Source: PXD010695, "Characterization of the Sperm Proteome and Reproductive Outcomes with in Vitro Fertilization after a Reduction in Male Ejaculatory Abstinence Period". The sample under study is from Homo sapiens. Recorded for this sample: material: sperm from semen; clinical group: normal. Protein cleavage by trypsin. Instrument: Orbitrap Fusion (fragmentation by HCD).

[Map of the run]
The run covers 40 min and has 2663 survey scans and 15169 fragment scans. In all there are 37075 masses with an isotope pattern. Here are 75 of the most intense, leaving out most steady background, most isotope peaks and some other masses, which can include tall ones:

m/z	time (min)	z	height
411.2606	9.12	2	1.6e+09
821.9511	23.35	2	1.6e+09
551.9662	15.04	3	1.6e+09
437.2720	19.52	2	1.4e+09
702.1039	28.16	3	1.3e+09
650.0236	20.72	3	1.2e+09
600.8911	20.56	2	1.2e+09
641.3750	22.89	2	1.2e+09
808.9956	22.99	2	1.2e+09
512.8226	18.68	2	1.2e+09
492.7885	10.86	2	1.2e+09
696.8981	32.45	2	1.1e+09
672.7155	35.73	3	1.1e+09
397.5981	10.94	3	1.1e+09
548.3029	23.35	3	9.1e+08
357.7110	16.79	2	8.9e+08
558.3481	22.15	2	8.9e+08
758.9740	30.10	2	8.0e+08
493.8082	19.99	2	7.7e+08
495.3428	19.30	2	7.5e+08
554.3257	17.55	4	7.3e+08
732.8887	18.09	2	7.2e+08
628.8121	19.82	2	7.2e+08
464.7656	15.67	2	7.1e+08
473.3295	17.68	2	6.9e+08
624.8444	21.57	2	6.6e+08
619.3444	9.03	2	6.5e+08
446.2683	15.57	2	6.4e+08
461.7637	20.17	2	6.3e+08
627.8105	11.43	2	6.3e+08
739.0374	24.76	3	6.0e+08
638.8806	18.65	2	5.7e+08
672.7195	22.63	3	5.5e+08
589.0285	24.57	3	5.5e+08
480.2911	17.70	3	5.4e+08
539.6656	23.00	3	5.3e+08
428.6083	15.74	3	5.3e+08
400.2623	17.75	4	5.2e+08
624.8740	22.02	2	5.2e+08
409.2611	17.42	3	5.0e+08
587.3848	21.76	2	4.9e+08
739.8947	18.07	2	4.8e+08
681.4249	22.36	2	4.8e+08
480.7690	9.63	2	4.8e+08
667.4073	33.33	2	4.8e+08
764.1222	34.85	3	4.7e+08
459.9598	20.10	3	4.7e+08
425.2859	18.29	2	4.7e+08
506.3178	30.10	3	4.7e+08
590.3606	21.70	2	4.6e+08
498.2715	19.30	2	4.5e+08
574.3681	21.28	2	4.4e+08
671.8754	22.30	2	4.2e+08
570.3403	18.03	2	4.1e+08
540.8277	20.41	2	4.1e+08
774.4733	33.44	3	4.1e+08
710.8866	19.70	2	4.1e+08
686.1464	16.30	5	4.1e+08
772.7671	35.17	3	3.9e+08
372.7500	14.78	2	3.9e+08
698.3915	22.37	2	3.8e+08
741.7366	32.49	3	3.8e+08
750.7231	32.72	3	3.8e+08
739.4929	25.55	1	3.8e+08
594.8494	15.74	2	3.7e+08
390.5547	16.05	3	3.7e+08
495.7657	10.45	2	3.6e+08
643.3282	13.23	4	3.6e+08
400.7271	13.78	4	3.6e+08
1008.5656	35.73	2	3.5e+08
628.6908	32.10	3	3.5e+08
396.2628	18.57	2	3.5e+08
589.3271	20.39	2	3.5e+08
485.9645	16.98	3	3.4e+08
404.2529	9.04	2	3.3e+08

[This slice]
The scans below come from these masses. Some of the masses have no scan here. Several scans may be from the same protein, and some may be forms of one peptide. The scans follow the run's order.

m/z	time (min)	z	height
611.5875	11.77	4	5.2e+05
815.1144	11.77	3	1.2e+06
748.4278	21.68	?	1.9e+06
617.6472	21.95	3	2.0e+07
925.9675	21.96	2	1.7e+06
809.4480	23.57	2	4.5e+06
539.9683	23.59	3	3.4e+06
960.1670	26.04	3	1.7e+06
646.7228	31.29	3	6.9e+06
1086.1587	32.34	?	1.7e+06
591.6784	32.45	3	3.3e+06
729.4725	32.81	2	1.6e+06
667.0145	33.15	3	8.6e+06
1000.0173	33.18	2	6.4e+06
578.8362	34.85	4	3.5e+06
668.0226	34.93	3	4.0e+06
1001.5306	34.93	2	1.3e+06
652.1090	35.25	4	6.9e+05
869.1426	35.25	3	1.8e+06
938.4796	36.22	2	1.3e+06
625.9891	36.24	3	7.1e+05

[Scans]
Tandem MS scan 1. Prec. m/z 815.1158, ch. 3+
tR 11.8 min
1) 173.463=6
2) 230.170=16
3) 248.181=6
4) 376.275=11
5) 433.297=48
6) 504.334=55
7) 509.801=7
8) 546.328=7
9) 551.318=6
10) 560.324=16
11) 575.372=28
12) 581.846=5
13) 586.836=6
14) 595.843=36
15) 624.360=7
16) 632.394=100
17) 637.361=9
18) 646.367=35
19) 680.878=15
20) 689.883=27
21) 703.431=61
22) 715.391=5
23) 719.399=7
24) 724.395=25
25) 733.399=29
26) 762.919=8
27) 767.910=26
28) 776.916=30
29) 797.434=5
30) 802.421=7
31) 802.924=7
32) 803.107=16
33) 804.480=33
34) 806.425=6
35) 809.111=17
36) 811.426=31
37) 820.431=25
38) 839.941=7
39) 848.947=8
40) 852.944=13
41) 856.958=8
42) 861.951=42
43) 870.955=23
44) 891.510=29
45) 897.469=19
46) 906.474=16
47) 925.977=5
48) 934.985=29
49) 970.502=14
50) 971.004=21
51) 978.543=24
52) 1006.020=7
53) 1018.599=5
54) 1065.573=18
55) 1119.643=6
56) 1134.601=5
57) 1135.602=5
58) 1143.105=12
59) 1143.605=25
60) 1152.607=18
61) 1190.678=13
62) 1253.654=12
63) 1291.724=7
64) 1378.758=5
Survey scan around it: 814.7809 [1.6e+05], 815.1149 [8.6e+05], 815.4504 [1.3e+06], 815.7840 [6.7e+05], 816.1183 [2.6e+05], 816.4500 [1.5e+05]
Annotated peaks:
230.17  cleaved tag
376.28  y1
433.30  y2
504.33  y3
509.80  b6++
551.32  b7-H2O++
560.32  b7++
575.37  y4
586.84  b8-H2O++
595.84  b8++
632.39  y5
637.36  b9-H2O++
646.37  b9++
680.88  b10-H2O++
689.88  b10++
703.43  y6
724.40  b11-H2O++
733.40  b11++
767.91  b12-H2O++
776.92  b12++
804.48  y7
809.11  parent-H2O+++
811.43  b13-H2O++
820.43  b13++
861.95  b14-H2O++
870.96  b14++
891.51  y8
897.47  b15-H2O++
906.47  b15++
925.98  b16-H2O++
934.99  b16++
970.50  b17++
971.00  b17++ isotope
978.54  y9
1006.02  b18++
1018.60  b6
1065.57  y10
1119.64  b7
1134.60  y11-H2O
1135.60  y11-H2O isotope
1152.61  y11
1190.68  b8
1253.65  y12
1291.72  b9
1378.76  b10
Leading candidate: (tmt)-K(tmt)EGTGSTATSSSSTAGAAGK(tmt)
Match probability: 99%
Source protein: Eukaryotic translation initiation factor 3 subunit H (EIF3H, O15372)

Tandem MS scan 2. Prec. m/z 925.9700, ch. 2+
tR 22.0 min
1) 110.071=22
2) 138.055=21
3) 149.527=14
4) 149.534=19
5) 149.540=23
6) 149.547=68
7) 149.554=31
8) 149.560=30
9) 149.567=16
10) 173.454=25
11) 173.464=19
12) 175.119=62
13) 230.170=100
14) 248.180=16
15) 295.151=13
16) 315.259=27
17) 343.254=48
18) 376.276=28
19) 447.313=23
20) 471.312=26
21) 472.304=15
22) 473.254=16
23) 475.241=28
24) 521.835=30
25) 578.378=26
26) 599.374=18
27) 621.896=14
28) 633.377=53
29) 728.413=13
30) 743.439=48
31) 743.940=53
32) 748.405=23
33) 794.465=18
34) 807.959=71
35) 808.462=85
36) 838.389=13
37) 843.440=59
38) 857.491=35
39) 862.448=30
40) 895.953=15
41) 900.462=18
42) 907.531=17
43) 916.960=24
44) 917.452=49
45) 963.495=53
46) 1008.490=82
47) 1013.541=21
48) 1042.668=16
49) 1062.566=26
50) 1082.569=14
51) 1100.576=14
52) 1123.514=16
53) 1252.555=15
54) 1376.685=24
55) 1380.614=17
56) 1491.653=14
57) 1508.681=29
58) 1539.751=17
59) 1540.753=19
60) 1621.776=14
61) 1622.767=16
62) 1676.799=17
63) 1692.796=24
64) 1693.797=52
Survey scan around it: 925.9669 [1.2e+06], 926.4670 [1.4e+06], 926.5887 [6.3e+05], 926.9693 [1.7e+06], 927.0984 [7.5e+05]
Annotated peaks:
110.07  Imm-H
175.12  y1
230.17  cleaved tag
295.15  y2-NH3
315.26  a1
343.25  b1
471.31  b2
475.24  y3
599.37  b3
728.41  b4
838.39  y6
843.44  b5
900.46  b6
916.96  parent-H2O++
917.45  parent-NH3++
1008.49  y8
1013.54  b7
1082.57  b8-H2O
1100.58  b8
1123.51  y9
1252.56  y10
1376.69  b10
1380.61  y11
1491.65  y12-NH3
1508.68  y12
1539.75  b11
1540.75  b11 isotope
1676.80  b12
Leading candidate: (tmt)-LQQEDGISFEYHR
Match probability: 99%
Source protein: Carboxypeptidase E (CPE, P16870)

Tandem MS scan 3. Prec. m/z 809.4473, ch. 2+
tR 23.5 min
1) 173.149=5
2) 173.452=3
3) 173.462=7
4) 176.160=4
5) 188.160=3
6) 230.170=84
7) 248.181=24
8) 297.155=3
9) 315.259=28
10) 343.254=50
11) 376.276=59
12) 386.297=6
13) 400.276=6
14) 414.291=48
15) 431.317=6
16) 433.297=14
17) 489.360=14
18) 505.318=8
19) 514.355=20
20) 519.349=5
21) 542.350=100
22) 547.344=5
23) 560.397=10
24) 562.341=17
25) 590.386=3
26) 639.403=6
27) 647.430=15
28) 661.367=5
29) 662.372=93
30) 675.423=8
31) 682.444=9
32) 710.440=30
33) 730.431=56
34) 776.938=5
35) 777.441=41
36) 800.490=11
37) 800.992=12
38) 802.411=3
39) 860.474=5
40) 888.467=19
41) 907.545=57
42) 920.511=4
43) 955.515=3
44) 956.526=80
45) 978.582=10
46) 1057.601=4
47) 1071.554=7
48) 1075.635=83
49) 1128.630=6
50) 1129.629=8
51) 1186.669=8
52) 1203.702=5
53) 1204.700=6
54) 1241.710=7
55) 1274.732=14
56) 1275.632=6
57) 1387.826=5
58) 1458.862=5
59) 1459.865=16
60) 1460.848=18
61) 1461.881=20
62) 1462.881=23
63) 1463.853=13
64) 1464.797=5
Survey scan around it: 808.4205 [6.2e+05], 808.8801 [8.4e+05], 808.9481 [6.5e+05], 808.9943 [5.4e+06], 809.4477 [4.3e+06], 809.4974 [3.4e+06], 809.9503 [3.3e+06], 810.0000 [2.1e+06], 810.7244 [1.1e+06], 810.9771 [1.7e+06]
Annotated peaks:
230.17  cleaved tag
315.26  a1
343.25  b1
376.28  y1
400.28  b2
505.32  y2
519.35  a3
547.34  b3
662.37  b4
730.43  y4
860.47  a6
888.47  b6
956.53  y6
1071.55  y7
1275.63  y9
Leading candidate: (tmt)-IGFDPEPQEK(tmt)
Match probability: 99%
Source protein: Sperm-associated microtubule inner protein 4 (SPMIP4, Q8N865)
Likely also present: (tmt)-LAQPAPYSAIK(tmt), charge 2, m/z 808.99; its peaks: b2 414.29, y2 489.36, b3 542.35, y3 560.40, b4 639.40, y4 647.43, b5 710.44, y6 907.55, y7 978.58, y8 1075.64, b9 1128.63, b10 1241.71, y10 1274.73

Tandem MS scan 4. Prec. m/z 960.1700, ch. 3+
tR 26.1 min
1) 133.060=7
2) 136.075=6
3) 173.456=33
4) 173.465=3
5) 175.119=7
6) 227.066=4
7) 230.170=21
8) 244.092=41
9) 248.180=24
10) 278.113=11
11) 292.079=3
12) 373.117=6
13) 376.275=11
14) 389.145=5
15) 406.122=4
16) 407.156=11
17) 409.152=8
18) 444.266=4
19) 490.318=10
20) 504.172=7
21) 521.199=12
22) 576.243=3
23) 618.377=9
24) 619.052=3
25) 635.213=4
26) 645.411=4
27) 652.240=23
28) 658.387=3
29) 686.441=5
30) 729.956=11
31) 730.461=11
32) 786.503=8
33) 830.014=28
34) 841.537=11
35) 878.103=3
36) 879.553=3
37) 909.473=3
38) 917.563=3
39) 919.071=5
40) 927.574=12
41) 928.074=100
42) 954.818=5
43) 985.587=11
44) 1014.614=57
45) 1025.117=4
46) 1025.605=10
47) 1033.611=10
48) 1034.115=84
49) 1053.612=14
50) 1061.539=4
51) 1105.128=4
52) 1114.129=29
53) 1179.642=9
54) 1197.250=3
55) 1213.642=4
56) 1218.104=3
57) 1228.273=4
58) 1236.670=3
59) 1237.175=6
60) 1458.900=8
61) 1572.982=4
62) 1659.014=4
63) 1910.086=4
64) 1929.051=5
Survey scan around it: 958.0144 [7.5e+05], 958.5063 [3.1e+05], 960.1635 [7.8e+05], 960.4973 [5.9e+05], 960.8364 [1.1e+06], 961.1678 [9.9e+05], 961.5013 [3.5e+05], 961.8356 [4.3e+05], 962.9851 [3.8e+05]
Annotated peaks:
136.08  Imm-Y
227.07  b2-NH3
230.17  cleaved tag
244.09  b2
278.11  int. YN
292.08  int. MC(cam)
373.12  int. C(cam)PD
376.28  y1
389.15  b3-H2O
406.12  int. NMC(cam)
407.16  b3
409.15  int. YNM
490.32  y2
504.17  b4-NH3
521.20  b4
618.38  y3
635.21  b5-NH3
645.41  int. SLSK(tmt)
652.24  b5
686.44  y8++
729.96  y9++
730.46  y9++ isotope
786.50  y10++
830.01  y11++
841.54  int. PVSLSK(tmt)
879.55  y12++
917.56  y6
919.07  y13-H2O++
928.07  y13++
985.59  y14++
1014.61  y7
1025.12  y15-H2O++
1025.61  y15-NH3++
1034.12  y15++
1105.13  y16-H2O++
1114.13  y16++
1179.64  y17++
1236.67  y18++
1237.18  y18++ isotope
1458.90  y9
1659.01  y11
Leading candidate: DQYNMC(cam)PDPVSLSK(tmt)PSVLQNK(tmt)
Match probability: 99%
Source protein: Sperm-associated microtubule inner protein 4 (SPMIP4, Q8N865)

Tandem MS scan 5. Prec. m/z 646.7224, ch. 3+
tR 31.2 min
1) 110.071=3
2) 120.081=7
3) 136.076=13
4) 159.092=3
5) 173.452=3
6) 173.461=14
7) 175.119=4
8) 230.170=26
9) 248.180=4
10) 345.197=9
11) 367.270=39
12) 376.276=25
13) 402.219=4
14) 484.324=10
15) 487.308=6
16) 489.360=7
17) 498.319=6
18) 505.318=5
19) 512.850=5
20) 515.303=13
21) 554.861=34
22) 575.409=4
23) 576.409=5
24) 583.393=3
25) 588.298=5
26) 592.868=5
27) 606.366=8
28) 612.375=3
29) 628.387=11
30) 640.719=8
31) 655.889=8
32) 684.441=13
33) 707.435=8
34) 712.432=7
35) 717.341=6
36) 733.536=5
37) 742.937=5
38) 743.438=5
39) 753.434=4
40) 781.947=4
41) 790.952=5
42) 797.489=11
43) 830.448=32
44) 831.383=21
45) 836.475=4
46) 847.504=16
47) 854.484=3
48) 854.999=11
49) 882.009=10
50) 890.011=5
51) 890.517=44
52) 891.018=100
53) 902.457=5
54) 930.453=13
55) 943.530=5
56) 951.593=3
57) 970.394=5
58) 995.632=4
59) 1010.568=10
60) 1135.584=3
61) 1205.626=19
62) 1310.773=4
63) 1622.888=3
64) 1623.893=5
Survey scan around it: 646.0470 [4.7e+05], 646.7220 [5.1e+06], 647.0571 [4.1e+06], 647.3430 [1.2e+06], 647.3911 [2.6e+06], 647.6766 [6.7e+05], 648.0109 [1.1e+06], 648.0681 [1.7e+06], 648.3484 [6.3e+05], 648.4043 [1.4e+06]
Annotated peaks:
120.08  Imm-F
230.17  cleaved tag
345.20  b1
367.27  y2++
376.28  y1
402.22  b2
487.31  a3
498.32  y4++
515.30  b3
554.86  y5++
612.38  y6++
628.39  b4
640.72  parent-H2O+++
655.89  y7++
712.43  y8++
733.54  y2
781.95  b10++
797.49  y10++
830.45  b6
943.53  b7
995.63  y4
1205.63  b9
1310.77  y7
Leading candidate: (tmt)-DGIISDIFDK(tmt)K(tmt)
Match probability: 99%
Source protein: Interferon-induced, double-stranded RNA-activated protein kinase (EIF2AK2, P19525)
Likely also present: (tmt)-GWDENVYYTVPLVR, charge 3, m/z 647.34; its peaks: y1 175.12, y4 484.32, y5 583.39, b3 588.30, y6 684.44, b4 717.34, b5 831.38, y7 847.50, b6 930.45, y8 1010.57

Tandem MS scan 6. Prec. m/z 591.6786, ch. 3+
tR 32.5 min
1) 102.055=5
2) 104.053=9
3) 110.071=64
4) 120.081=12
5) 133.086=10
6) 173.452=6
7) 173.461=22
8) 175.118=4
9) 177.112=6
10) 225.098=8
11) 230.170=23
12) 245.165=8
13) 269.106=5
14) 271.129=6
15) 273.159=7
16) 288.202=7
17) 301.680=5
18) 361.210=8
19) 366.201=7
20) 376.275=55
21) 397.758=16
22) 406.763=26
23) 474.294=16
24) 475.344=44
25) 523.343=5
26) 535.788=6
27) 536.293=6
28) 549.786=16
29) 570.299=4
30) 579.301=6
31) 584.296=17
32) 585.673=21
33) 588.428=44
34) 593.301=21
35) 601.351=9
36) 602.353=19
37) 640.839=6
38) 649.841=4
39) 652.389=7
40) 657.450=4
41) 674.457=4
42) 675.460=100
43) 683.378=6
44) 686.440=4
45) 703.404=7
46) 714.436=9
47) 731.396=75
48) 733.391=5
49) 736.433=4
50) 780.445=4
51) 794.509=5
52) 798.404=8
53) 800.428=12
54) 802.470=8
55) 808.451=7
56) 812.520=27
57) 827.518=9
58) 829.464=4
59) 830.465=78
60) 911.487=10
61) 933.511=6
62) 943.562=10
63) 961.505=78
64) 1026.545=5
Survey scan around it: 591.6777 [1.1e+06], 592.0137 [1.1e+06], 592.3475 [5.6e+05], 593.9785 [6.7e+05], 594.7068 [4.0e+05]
Annotated peaks:
102.06  Imm-E
104.05  Imm-M
110.07  Imm-H
225.10  int. HS
230.17  cleaved tag
269.11  int. MH
361.21  b1
376.28  y1
397.76  y5-H2O++
406.76  y5++
474.29  b2
475.34  y2
549.79  b7++
584.30  b8-H2O++
585.67  parent-H2O+++
588.43  y3
593.30  b8++
602.35  b3
640.84  b9-H2O++
649.84  b9++
657.45  y4-H2O
675.46  y4
703.40  a4
731.40  b4
794.51  y5-H2O
802.47  a5
812.52  y5
830.47  b5
933.51  a6
943.56  y6
961.51  b6
Leading candidate: (tmt)-MIQEVMHSLVK(tmt)
Match probability: 99%
Source protein: Exocyst complex component 2 (EXOC2, Q96KP1)
Likely also present: (tmt)-SINGILFPGGSVDLR, charge 3, m/z 592.01; its peaks: y1 175.12, y2 288.20, b4 601.35, b5 714.44, y8 800.43, b6 827.52

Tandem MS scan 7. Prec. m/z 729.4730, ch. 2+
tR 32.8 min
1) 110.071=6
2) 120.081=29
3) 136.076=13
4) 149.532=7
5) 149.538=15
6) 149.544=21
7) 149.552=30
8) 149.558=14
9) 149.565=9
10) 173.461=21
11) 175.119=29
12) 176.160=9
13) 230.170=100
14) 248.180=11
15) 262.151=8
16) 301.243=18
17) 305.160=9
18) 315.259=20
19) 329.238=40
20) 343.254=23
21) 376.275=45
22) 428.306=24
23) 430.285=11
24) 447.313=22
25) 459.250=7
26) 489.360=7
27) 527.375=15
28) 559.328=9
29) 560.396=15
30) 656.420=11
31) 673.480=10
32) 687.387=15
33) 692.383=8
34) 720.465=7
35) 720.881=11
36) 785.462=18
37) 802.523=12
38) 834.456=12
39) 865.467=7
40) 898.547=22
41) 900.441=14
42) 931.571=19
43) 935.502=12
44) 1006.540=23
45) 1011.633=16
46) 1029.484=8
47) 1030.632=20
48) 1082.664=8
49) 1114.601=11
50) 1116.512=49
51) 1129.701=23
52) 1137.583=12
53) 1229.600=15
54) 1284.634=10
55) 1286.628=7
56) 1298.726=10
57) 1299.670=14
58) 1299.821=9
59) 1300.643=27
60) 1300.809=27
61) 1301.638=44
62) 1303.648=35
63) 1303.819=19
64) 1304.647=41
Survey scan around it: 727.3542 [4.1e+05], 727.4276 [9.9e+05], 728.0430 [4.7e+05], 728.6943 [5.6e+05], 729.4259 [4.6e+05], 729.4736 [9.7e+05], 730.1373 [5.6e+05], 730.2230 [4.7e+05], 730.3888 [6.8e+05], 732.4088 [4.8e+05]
Annotated peaks:
230.17  cleaved tag
301.24  a1
329.24  b1
376.28  y1
428.31  b2
430.29  y2-NH3
447.31  y2
527.38  b3
560.40  y3
656.42  b4
673.48  y4
720.47  parent-H2O++
785.46  b5
802.52  y5
898.55  b6
931.57  y6
1011.63  b7
1030.63  y7
1082.66  b8
1129.70  y8
Leading candidate: (tmt)-VVVEELLAK(tmt)
Match probability: 99%
Source protein: Serine/threonine-protein phosphatase 6 regulatory ankyrin repeat subunit B (ANKRD44, Q8N8A2)

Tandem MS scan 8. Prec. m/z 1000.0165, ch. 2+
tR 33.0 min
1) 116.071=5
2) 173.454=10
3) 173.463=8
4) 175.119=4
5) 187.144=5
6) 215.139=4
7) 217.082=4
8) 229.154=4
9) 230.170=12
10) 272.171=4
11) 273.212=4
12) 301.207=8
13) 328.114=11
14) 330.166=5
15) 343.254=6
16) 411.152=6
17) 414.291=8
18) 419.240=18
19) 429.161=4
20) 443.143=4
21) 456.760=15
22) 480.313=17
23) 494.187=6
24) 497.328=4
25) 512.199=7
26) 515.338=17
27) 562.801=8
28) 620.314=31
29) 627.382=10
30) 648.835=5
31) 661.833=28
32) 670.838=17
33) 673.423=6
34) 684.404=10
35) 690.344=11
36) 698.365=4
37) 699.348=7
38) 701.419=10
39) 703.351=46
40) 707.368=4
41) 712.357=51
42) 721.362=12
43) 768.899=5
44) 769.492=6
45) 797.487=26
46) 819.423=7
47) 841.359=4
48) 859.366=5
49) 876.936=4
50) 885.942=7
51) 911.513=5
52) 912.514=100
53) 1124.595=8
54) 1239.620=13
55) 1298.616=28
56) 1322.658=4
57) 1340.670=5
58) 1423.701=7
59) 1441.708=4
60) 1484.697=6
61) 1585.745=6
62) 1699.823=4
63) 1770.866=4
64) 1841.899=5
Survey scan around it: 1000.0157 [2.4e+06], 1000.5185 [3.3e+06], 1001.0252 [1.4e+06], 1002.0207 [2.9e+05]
Annotated peaks:
175.12  y1
230.17  cleaved tag
272.17  y2
273.21  a1
301.21  b1
414.29  b2
419.24  y3
497.33  b3-H2O
515.34  b3
673.42  a4
701.42  b4
1298.62  y11
1484.70  y12
1585.75  y13
Leading candidate: (tmt)-ALTWPGQGVYYDFPR
Match probability: 90%
Source protein: Sperm-associated microtubule inner protein 4 (SPMIP4, Q8N865)
Likely also present: (tmt)-LHFGIDPDDTTITDLP, charge 2, m/z 1000.01; its peaks: y1 116.07, y2 229.15, b2 480.31, b3 627.38, b4 684.40, b5 797.49, b6 912.51, b8 1124.60, b9 1239.62, b10 1340.67, b11 1441.71, b14 1770.87

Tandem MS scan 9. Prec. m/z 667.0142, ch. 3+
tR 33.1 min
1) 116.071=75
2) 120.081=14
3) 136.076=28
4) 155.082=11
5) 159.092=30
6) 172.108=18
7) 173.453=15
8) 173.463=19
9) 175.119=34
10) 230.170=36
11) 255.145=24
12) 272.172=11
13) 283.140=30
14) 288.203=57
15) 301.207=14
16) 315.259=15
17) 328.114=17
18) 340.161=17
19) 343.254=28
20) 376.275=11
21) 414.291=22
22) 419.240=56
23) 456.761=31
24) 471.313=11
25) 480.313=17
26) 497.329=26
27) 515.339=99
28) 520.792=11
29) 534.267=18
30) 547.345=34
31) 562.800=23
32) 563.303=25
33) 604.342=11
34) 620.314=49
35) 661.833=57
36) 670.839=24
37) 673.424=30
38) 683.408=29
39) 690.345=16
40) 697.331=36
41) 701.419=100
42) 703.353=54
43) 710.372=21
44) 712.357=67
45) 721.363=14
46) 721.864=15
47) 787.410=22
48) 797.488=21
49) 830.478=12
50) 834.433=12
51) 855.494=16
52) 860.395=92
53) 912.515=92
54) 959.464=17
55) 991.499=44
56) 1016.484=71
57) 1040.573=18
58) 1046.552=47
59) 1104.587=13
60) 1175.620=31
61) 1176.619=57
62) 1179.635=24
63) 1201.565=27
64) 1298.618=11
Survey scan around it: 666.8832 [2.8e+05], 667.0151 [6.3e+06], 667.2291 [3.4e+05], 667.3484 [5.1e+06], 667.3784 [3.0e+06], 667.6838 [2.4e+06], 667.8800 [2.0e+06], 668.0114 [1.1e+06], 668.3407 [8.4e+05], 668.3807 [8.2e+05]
The same neutral mass as scan 8, in a different charge state and at about the same time. Shared peaks include that scan's b1, b2, b3, b4, y1, y2, y3 and y11.
Annotated peaks:
120.08  Imm-F
136.08  Imm-Y
159.09  Imm-W
175.12  y1
230.17  cleaved tag
255.15  y2-NH3
272.17  y2
283.14  int. PGQ
301.21  b1
340.16  y5-H2O++
414.29  b2
419.24  y3
497.33  b3-H2O
515.34  b3
534.27  y4
673.42  a4
683.41  b4-H2O
697.33  y5
701.42  b4
855.49  b6
860.40  y6
959.46  y7
1016.48  y8
1040.57  b8
1201.57  y10
1298.62  y11
Leading candidate: (tmt)-ALTWPGQGVYYDFPR
Match probability: 99%
Source protein: Sperm-associated microtubule inner protein 4 (SPMIP4, Q8N865)

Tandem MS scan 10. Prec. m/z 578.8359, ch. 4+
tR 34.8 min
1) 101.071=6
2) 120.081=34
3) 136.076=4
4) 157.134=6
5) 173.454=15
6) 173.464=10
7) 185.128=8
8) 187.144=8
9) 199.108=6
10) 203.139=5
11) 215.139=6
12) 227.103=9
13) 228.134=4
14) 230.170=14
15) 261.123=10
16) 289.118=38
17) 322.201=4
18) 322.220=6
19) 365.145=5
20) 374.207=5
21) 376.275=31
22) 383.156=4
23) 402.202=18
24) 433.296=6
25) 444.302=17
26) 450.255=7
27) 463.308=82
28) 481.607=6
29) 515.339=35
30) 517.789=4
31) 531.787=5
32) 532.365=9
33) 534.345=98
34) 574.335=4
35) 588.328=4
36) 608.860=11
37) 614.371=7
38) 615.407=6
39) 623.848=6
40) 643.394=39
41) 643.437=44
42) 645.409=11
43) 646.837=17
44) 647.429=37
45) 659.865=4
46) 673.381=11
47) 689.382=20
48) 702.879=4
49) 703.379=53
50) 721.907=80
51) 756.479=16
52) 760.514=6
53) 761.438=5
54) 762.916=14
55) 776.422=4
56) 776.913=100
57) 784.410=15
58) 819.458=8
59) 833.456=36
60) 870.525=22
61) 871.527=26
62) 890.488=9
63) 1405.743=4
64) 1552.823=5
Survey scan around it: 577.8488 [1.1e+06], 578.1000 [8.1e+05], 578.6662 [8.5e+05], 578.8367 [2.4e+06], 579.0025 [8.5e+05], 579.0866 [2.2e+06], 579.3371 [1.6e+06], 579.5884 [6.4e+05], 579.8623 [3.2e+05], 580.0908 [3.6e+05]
Annotated peaks: no ion series assigned
Leading candidate: no peptide assigned

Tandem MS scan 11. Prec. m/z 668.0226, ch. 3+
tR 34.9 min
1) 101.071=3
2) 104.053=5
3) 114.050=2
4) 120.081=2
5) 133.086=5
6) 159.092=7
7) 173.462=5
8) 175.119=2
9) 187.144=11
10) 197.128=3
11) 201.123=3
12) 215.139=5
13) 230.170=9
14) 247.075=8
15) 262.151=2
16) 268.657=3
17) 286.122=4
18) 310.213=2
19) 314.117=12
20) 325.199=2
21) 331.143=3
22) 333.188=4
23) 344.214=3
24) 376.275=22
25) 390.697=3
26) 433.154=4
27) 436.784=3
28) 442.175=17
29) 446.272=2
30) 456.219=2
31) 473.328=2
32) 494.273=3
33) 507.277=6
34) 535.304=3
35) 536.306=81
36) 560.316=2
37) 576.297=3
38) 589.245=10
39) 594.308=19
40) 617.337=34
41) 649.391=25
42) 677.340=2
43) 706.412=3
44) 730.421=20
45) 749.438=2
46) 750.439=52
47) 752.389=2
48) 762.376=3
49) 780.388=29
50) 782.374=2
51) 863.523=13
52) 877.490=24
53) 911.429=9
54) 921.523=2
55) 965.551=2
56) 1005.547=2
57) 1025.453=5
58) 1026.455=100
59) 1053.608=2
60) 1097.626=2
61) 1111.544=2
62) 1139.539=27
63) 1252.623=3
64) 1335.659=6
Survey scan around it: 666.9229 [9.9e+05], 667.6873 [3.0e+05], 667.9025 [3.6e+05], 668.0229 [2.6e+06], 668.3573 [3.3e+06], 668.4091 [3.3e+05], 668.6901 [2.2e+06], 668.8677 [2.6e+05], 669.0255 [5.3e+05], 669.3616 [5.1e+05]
Annotated peaks:
104.05  Imm-M
159.09  Imm-W
187.14  int. IT-CO
197.13  int. IT-H2O
215.14  int. IT
230.17  cleaved tag
247.08  int. MD
268.66  y2++
325.20  y3++
344.21  b1
376.28  y1
433.15  int. WMD
507.28  b2
536.31  y2
576.30  b3-H2O
594.31  b3
649.39  y3
750.44  y4
752.39  a4
762.38  b4-H2O
780.39  b4
863.52  y5
911.43  b5
1026.46  b6
1111.54  a7
1139.54  b7
1252.62  b8
1335.66  b9-H2O
Leading candidate: (tmt)-NYSWMDIITIC(cam)K(tmt)
Match probability: 99%
Source protein: Acireductone dioxygenase (ADI1, Q9BV57)

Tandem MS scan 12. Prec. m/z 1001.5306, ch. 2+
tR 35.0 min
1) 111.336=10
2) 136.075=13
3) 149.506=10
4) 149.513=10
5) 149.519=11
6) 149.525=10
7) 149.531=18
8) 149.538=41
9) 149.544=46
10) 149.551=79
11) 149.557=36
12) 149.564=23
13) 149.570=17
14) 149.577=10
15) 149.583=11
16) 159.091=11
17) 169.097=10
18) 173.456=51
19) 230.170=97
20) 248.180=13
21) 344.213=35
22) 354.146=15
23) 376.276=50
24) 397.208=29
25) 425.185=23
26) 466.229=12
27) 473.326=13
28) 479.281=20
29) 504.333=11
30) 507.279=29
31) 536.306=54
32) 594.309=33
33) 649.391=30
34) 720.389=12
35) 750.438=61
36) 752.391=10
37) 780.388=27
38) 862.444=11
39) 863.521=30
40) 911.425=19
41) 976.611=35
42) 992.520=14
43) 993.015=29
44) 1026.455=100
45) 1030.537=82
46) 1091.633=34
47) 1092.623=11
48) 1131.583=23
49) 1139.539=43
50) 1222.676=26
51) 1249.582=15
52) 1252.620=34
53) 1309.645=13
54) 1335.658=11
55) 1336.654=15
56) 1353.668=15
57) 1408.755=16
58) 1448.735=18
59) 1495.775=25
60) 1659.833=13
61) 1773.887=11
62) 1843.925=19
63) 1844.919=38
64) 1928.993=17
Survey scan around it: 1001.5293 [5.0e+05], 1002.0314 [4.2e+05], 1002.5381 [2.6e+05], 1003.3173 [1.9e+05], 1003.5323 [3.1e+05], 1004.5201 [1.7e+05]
The same neutral mass as scan 11, at another charge and at about the same time. Shared peaks include that scan's b6, b7, b8, y1, y2, y3, y4 and y5.
Annotated peaks:
136.08  Imm-Y
159.09  Imm-W
230.17  cleaved tag
344.21  b1
376.28  y1
479.28  a2
507.28  b2
536.31  y2
594.31  b3
649.39  y3
750.44  y4
752.39  a4
780.39  b4
863.52  y5
911.43  b5
976.61  y6
992.52  parent-H2O++
993.02  parent-NH3++
1026.46  b6
1091.63  y7
1139.54  b7
1222.68  y8
1252.62  b8
1335.66  b9-H2O
1336.65  b9-NH3
1353.67  b9
1408.76  y9
1448.74  b10-H2O
1495.78  y10
Leading candidate: (tmt)-NYSWMDIITIC(cam)K(tmt)
Match probability: 99%
Source protein: Acireductone dioxygenase (ADI1, Q9BV57)

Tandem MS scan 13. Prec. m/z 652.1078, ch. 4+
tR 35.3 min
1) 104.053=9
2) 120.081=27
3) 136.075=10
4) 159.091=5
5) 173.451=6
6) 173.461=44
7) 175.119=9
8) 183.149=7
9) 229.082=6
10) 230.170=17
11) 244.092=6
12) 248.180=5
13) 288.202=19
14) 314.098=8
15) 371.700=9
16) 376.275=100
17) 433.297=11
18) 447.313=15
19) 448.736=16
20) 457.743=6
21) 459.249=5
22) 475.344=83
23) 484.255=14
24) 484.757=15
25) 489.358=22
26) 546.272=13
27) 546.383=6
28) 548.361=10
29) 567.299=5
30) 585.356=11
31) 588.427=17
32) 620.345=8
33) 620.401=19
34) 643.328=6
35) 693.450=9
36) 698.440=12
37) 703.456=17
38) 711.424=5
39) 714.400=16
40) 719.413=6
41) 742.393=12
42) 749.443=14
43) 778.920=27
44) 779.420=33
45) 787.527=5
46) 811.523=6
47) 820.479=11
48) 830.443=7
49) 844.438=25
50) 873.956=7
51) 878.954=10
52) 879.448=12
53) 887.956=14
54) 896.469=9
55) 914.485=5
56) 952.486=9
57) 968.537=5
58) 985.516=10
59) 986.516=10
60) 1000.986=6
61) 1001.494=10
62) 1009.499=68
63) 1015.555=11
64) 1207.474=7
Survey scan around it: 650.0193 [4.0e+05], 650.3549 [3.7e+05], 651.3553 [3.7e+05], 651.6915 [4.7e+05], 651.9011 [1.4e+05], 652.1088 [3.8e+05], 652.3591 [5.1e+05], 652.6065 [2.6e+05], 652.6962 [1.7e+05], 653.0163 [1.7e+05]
Annotated peaks:
104.05  Imm-M
230.17  cleaved tag
244.09  int. QD
376.28  y1
475.34  y2
585.36  b3
588.43  y3
698.44  b4
703.46  y4
714.40  b10++
778.92  b11++
779.42  b11++ isotope
811.52  b5
844.44  b12++
878.95  b13-H2O++
879.45  b13-NH3++
887.96  b13++
1000.99  b15-NH3++
1001.49  b15-NH3++ isotope
1009.50  b15++
Leading candidate: (tmt)-NLQLLMDRVDEMSQDIVK(tmt)
Match probability: 99%
Source protein: Eukaryotic translation initiation factor 3 subunit H (EIF3H, O15372)

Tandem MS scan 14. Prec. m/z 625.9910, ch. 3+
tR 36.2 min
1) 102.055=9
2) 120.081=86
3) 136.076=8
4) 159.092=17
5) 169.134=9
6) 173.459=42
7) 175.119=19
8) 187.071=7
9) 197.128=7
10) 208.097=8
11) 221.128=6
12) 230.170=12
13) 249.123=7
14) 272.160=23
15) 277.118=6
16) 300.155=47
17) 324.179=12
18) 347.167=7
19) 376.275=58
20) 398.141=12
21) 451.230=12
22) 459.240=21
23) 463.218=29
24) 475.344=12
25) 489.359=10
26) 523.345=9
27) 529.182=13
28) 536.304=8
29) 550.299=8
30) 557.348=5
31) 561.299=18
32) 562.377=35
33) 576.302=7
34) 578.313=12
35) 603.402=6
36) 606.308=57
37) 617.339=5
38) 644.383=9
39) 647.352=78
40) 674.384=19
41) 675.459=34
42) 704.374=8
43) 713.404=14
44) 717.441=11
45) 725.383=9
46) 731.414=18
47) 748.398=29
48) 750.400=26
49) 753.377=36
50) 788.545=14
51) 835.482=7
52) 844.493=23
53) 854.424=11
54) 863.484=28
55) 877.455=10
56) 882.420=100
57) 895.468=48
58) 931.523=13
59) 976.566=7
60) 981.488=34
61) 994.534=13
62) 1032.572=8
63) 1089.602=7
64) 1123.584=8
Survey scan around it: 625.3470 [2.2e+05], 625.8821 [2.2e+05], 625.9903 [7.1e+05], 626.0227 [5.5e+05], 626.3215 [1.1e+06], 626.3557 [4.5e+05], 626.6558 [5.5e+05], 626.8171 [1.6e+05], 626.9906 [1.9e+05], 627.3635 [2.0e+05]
Annotated peaks:
102.06  Imm-E
120.08  Imm-F
169.13  int. PV-CO
175.12  y1
197.13  int. PV
221.13  int. FT-CO
230.17  cleaved tag
249.12  int. FT
277.12  int. FE
324.18  y5++
451.23  y3
459.24  b2
550.30  y4
578.31  a3
606.31  b3
647.35  y5
725.38  a4
748.40  y6
753.38  b4
854.42  a5
877.46  y7-H2O
882.42  b5
895.47  y7
981.49  b6
994.53  y8
1123.58  y9
Leading candidate: (tmt)-DNFFEVFTPVFER
Match probability: 99%
Source protein: DnaJ homolog subfamily C member 2 (DNAJC2, Q99543)
Likely also present: (tmt)-DLVSSLTSGLLTIGDR, charge 3, m/z 626.02; its peaks: y3 347.17, b3 557.35, y5 561.30, b4 644.38, y6 674.38, b5 731.41, b6 844.49, y9 931.52, b8 1032.57, b9 1089.60

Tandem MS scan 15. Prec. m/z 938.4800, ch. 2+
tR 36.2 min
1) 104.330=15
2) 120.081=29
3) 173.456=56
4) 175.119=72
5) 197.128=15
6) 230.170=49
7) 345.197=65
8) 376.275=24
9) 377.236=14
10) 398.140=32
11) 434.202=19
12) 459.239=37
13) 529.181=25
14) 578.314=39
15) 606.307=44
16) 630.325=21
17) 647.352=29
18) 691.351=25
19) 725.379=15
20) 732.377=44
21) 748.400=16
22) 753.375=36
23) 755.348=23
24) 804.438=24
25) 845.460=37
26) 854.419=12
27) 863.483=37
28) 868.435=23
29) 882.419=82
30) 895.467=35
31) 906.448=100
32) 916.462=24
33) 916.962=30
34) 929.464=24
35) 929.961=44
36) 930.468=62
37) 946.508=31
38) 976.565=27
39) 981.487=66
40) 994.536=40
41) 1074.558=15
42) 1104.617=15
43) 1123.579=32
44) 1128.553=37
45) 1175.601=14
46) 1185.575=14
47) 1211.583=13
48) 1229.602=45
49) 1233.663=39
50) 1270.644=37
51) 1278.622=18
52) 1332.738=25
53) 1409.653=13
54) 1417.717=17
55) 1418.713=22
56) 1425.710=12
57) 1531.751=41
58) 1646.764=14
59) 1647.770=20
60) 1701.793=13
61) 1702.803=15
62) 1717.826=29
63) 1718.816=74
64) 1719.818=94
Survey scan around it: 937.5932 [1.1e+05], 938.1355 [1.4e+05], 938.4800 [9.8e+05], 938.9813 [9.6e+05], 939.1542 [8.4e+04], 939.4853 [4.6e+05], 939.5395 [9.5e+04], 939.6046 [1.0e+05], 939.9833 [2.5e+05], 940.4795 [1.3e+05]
The same neutral mass as scan 14, in a different charge state and at about the same time. Recurring here: scan 14's b5, b6, y1, y5, y6, y7, y8 and y9.
Annotated peaks:
120.08  Imm-F
175.12  y1
197.13  int. PV
230.17  cleaved tag
345.20  b1
434.20  y3-NH3
459.24  b2
578.31  a3
606.31  b3
630.33  y5-NH3
647.35  y5
725.38  a4
748.40  y6
753.38  b4
854.42  a5
882.42  b5
895.47  y7
929.46  parent-H2O++
929.96  parent-NH3++
930.47  parent-NH3++ isotope
981.49  b6
994.54  y8
1123.58  y9
1128.55  b7
1211.58  b8-H2O
1229.60  b8
1270.64  y10
1417.72  y11
1418.71  y11 isotope
1531.75  y12
Leading candidate: (tmt)-DNFFEVFTPVFER
Match probability: 99%
Source protein: DnaJ homolog subfamily C member 2 (DNAJC2, Q99543)

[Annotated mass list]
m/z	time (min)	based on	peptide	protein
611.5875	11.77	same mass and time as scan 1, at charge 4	(tmt)-K(tmt)EGTGSTATSSSSTAGAAGK(tmt)	EIF3H
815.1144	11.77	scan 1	(tmt)-K(tmt)EGTGSTATSSSSTAGAAGK(tmt)	EIF3H
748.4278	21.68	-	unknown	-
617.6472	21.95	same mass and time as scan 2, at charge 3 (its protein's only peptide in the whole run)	(tmt)-LQQEDGISFEYHR	CPE (rests on one peptide)
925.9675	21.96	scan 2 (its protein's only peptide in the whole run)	(tmt)-LQQEDGISFEYHR	CPE (rests on one peptide)
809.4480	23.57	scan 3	(tmt)-IGFDPEPQEK(tmt)	SPMIP4
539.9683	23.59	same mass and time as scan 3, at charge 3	(tmt)-IGFDPEPQEK(tmt)	SPMIP4
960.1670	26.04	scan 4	DQYNMC(cam)PDPVSLSK(tmt)PSVLQNK(tmt)	SPMIP4
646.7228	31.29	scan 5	(tmt)-DGIISDIFDK(tmt)K(tmt)	EIF2AK2
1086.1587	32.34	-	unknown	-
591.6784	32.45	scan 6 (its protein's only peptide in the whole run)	(tmt)-MIQEVMHSLVK(tmt)	EXOC2 (rests on one peptide)
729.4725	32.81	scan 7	(tmt)-VVVEELLAK(tmt)	ANKRD44
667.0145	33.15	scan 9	(tmt)-ALTWPGQGVYYDFPR	SPMIP4
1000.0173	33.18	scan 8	(tmt)-ALTWPGQGVYYDFPR	SPMIP4
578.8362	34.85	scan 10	unknown	-
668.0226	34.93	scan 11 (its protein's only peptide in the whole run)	(tmt)-NYSWMDIITIC(cam)K(tmt)	ADI1 (rests on one peptide)
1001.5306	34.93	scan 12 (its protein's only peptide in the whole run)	(tmt)-NYSWMDIITIC(cam)K(tmt)	ADI1 (rests on one peptide)
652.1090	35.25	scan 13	(tmt)-NLQLLMDRVDEMSQDIVK(tmt)	EIF3H
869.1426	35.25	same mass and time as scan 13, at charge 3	(tmt)-NLQLLMDRVDEMSQDIVK(tmt)	EIF3H
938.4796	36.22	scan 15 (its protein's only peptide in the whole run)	(tmt)-DNFFEVFTPVFER	DNAJC2 (rests on one peptide)
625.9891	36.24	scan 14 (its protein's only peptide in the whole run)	(tmt)-DNFFEVFTPVFER	DNAJC2 (rests on one peptide)

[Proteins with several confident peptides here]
- Scans 1 and 13: 2 peptides of Eukaryotic translation initiation factor 3 subunit H (EIF3H, O15372). These scans cover residues 5-24 and 242-259 of its 352 residues.
- Scans 3, 4, 8 and 9: 3 peptides of Sperm-associated microtubule inner protein 4 (SPMIP4, Q8N865). These scans cover residues 217-231, 311-320 and 473-493 of its 590 residues.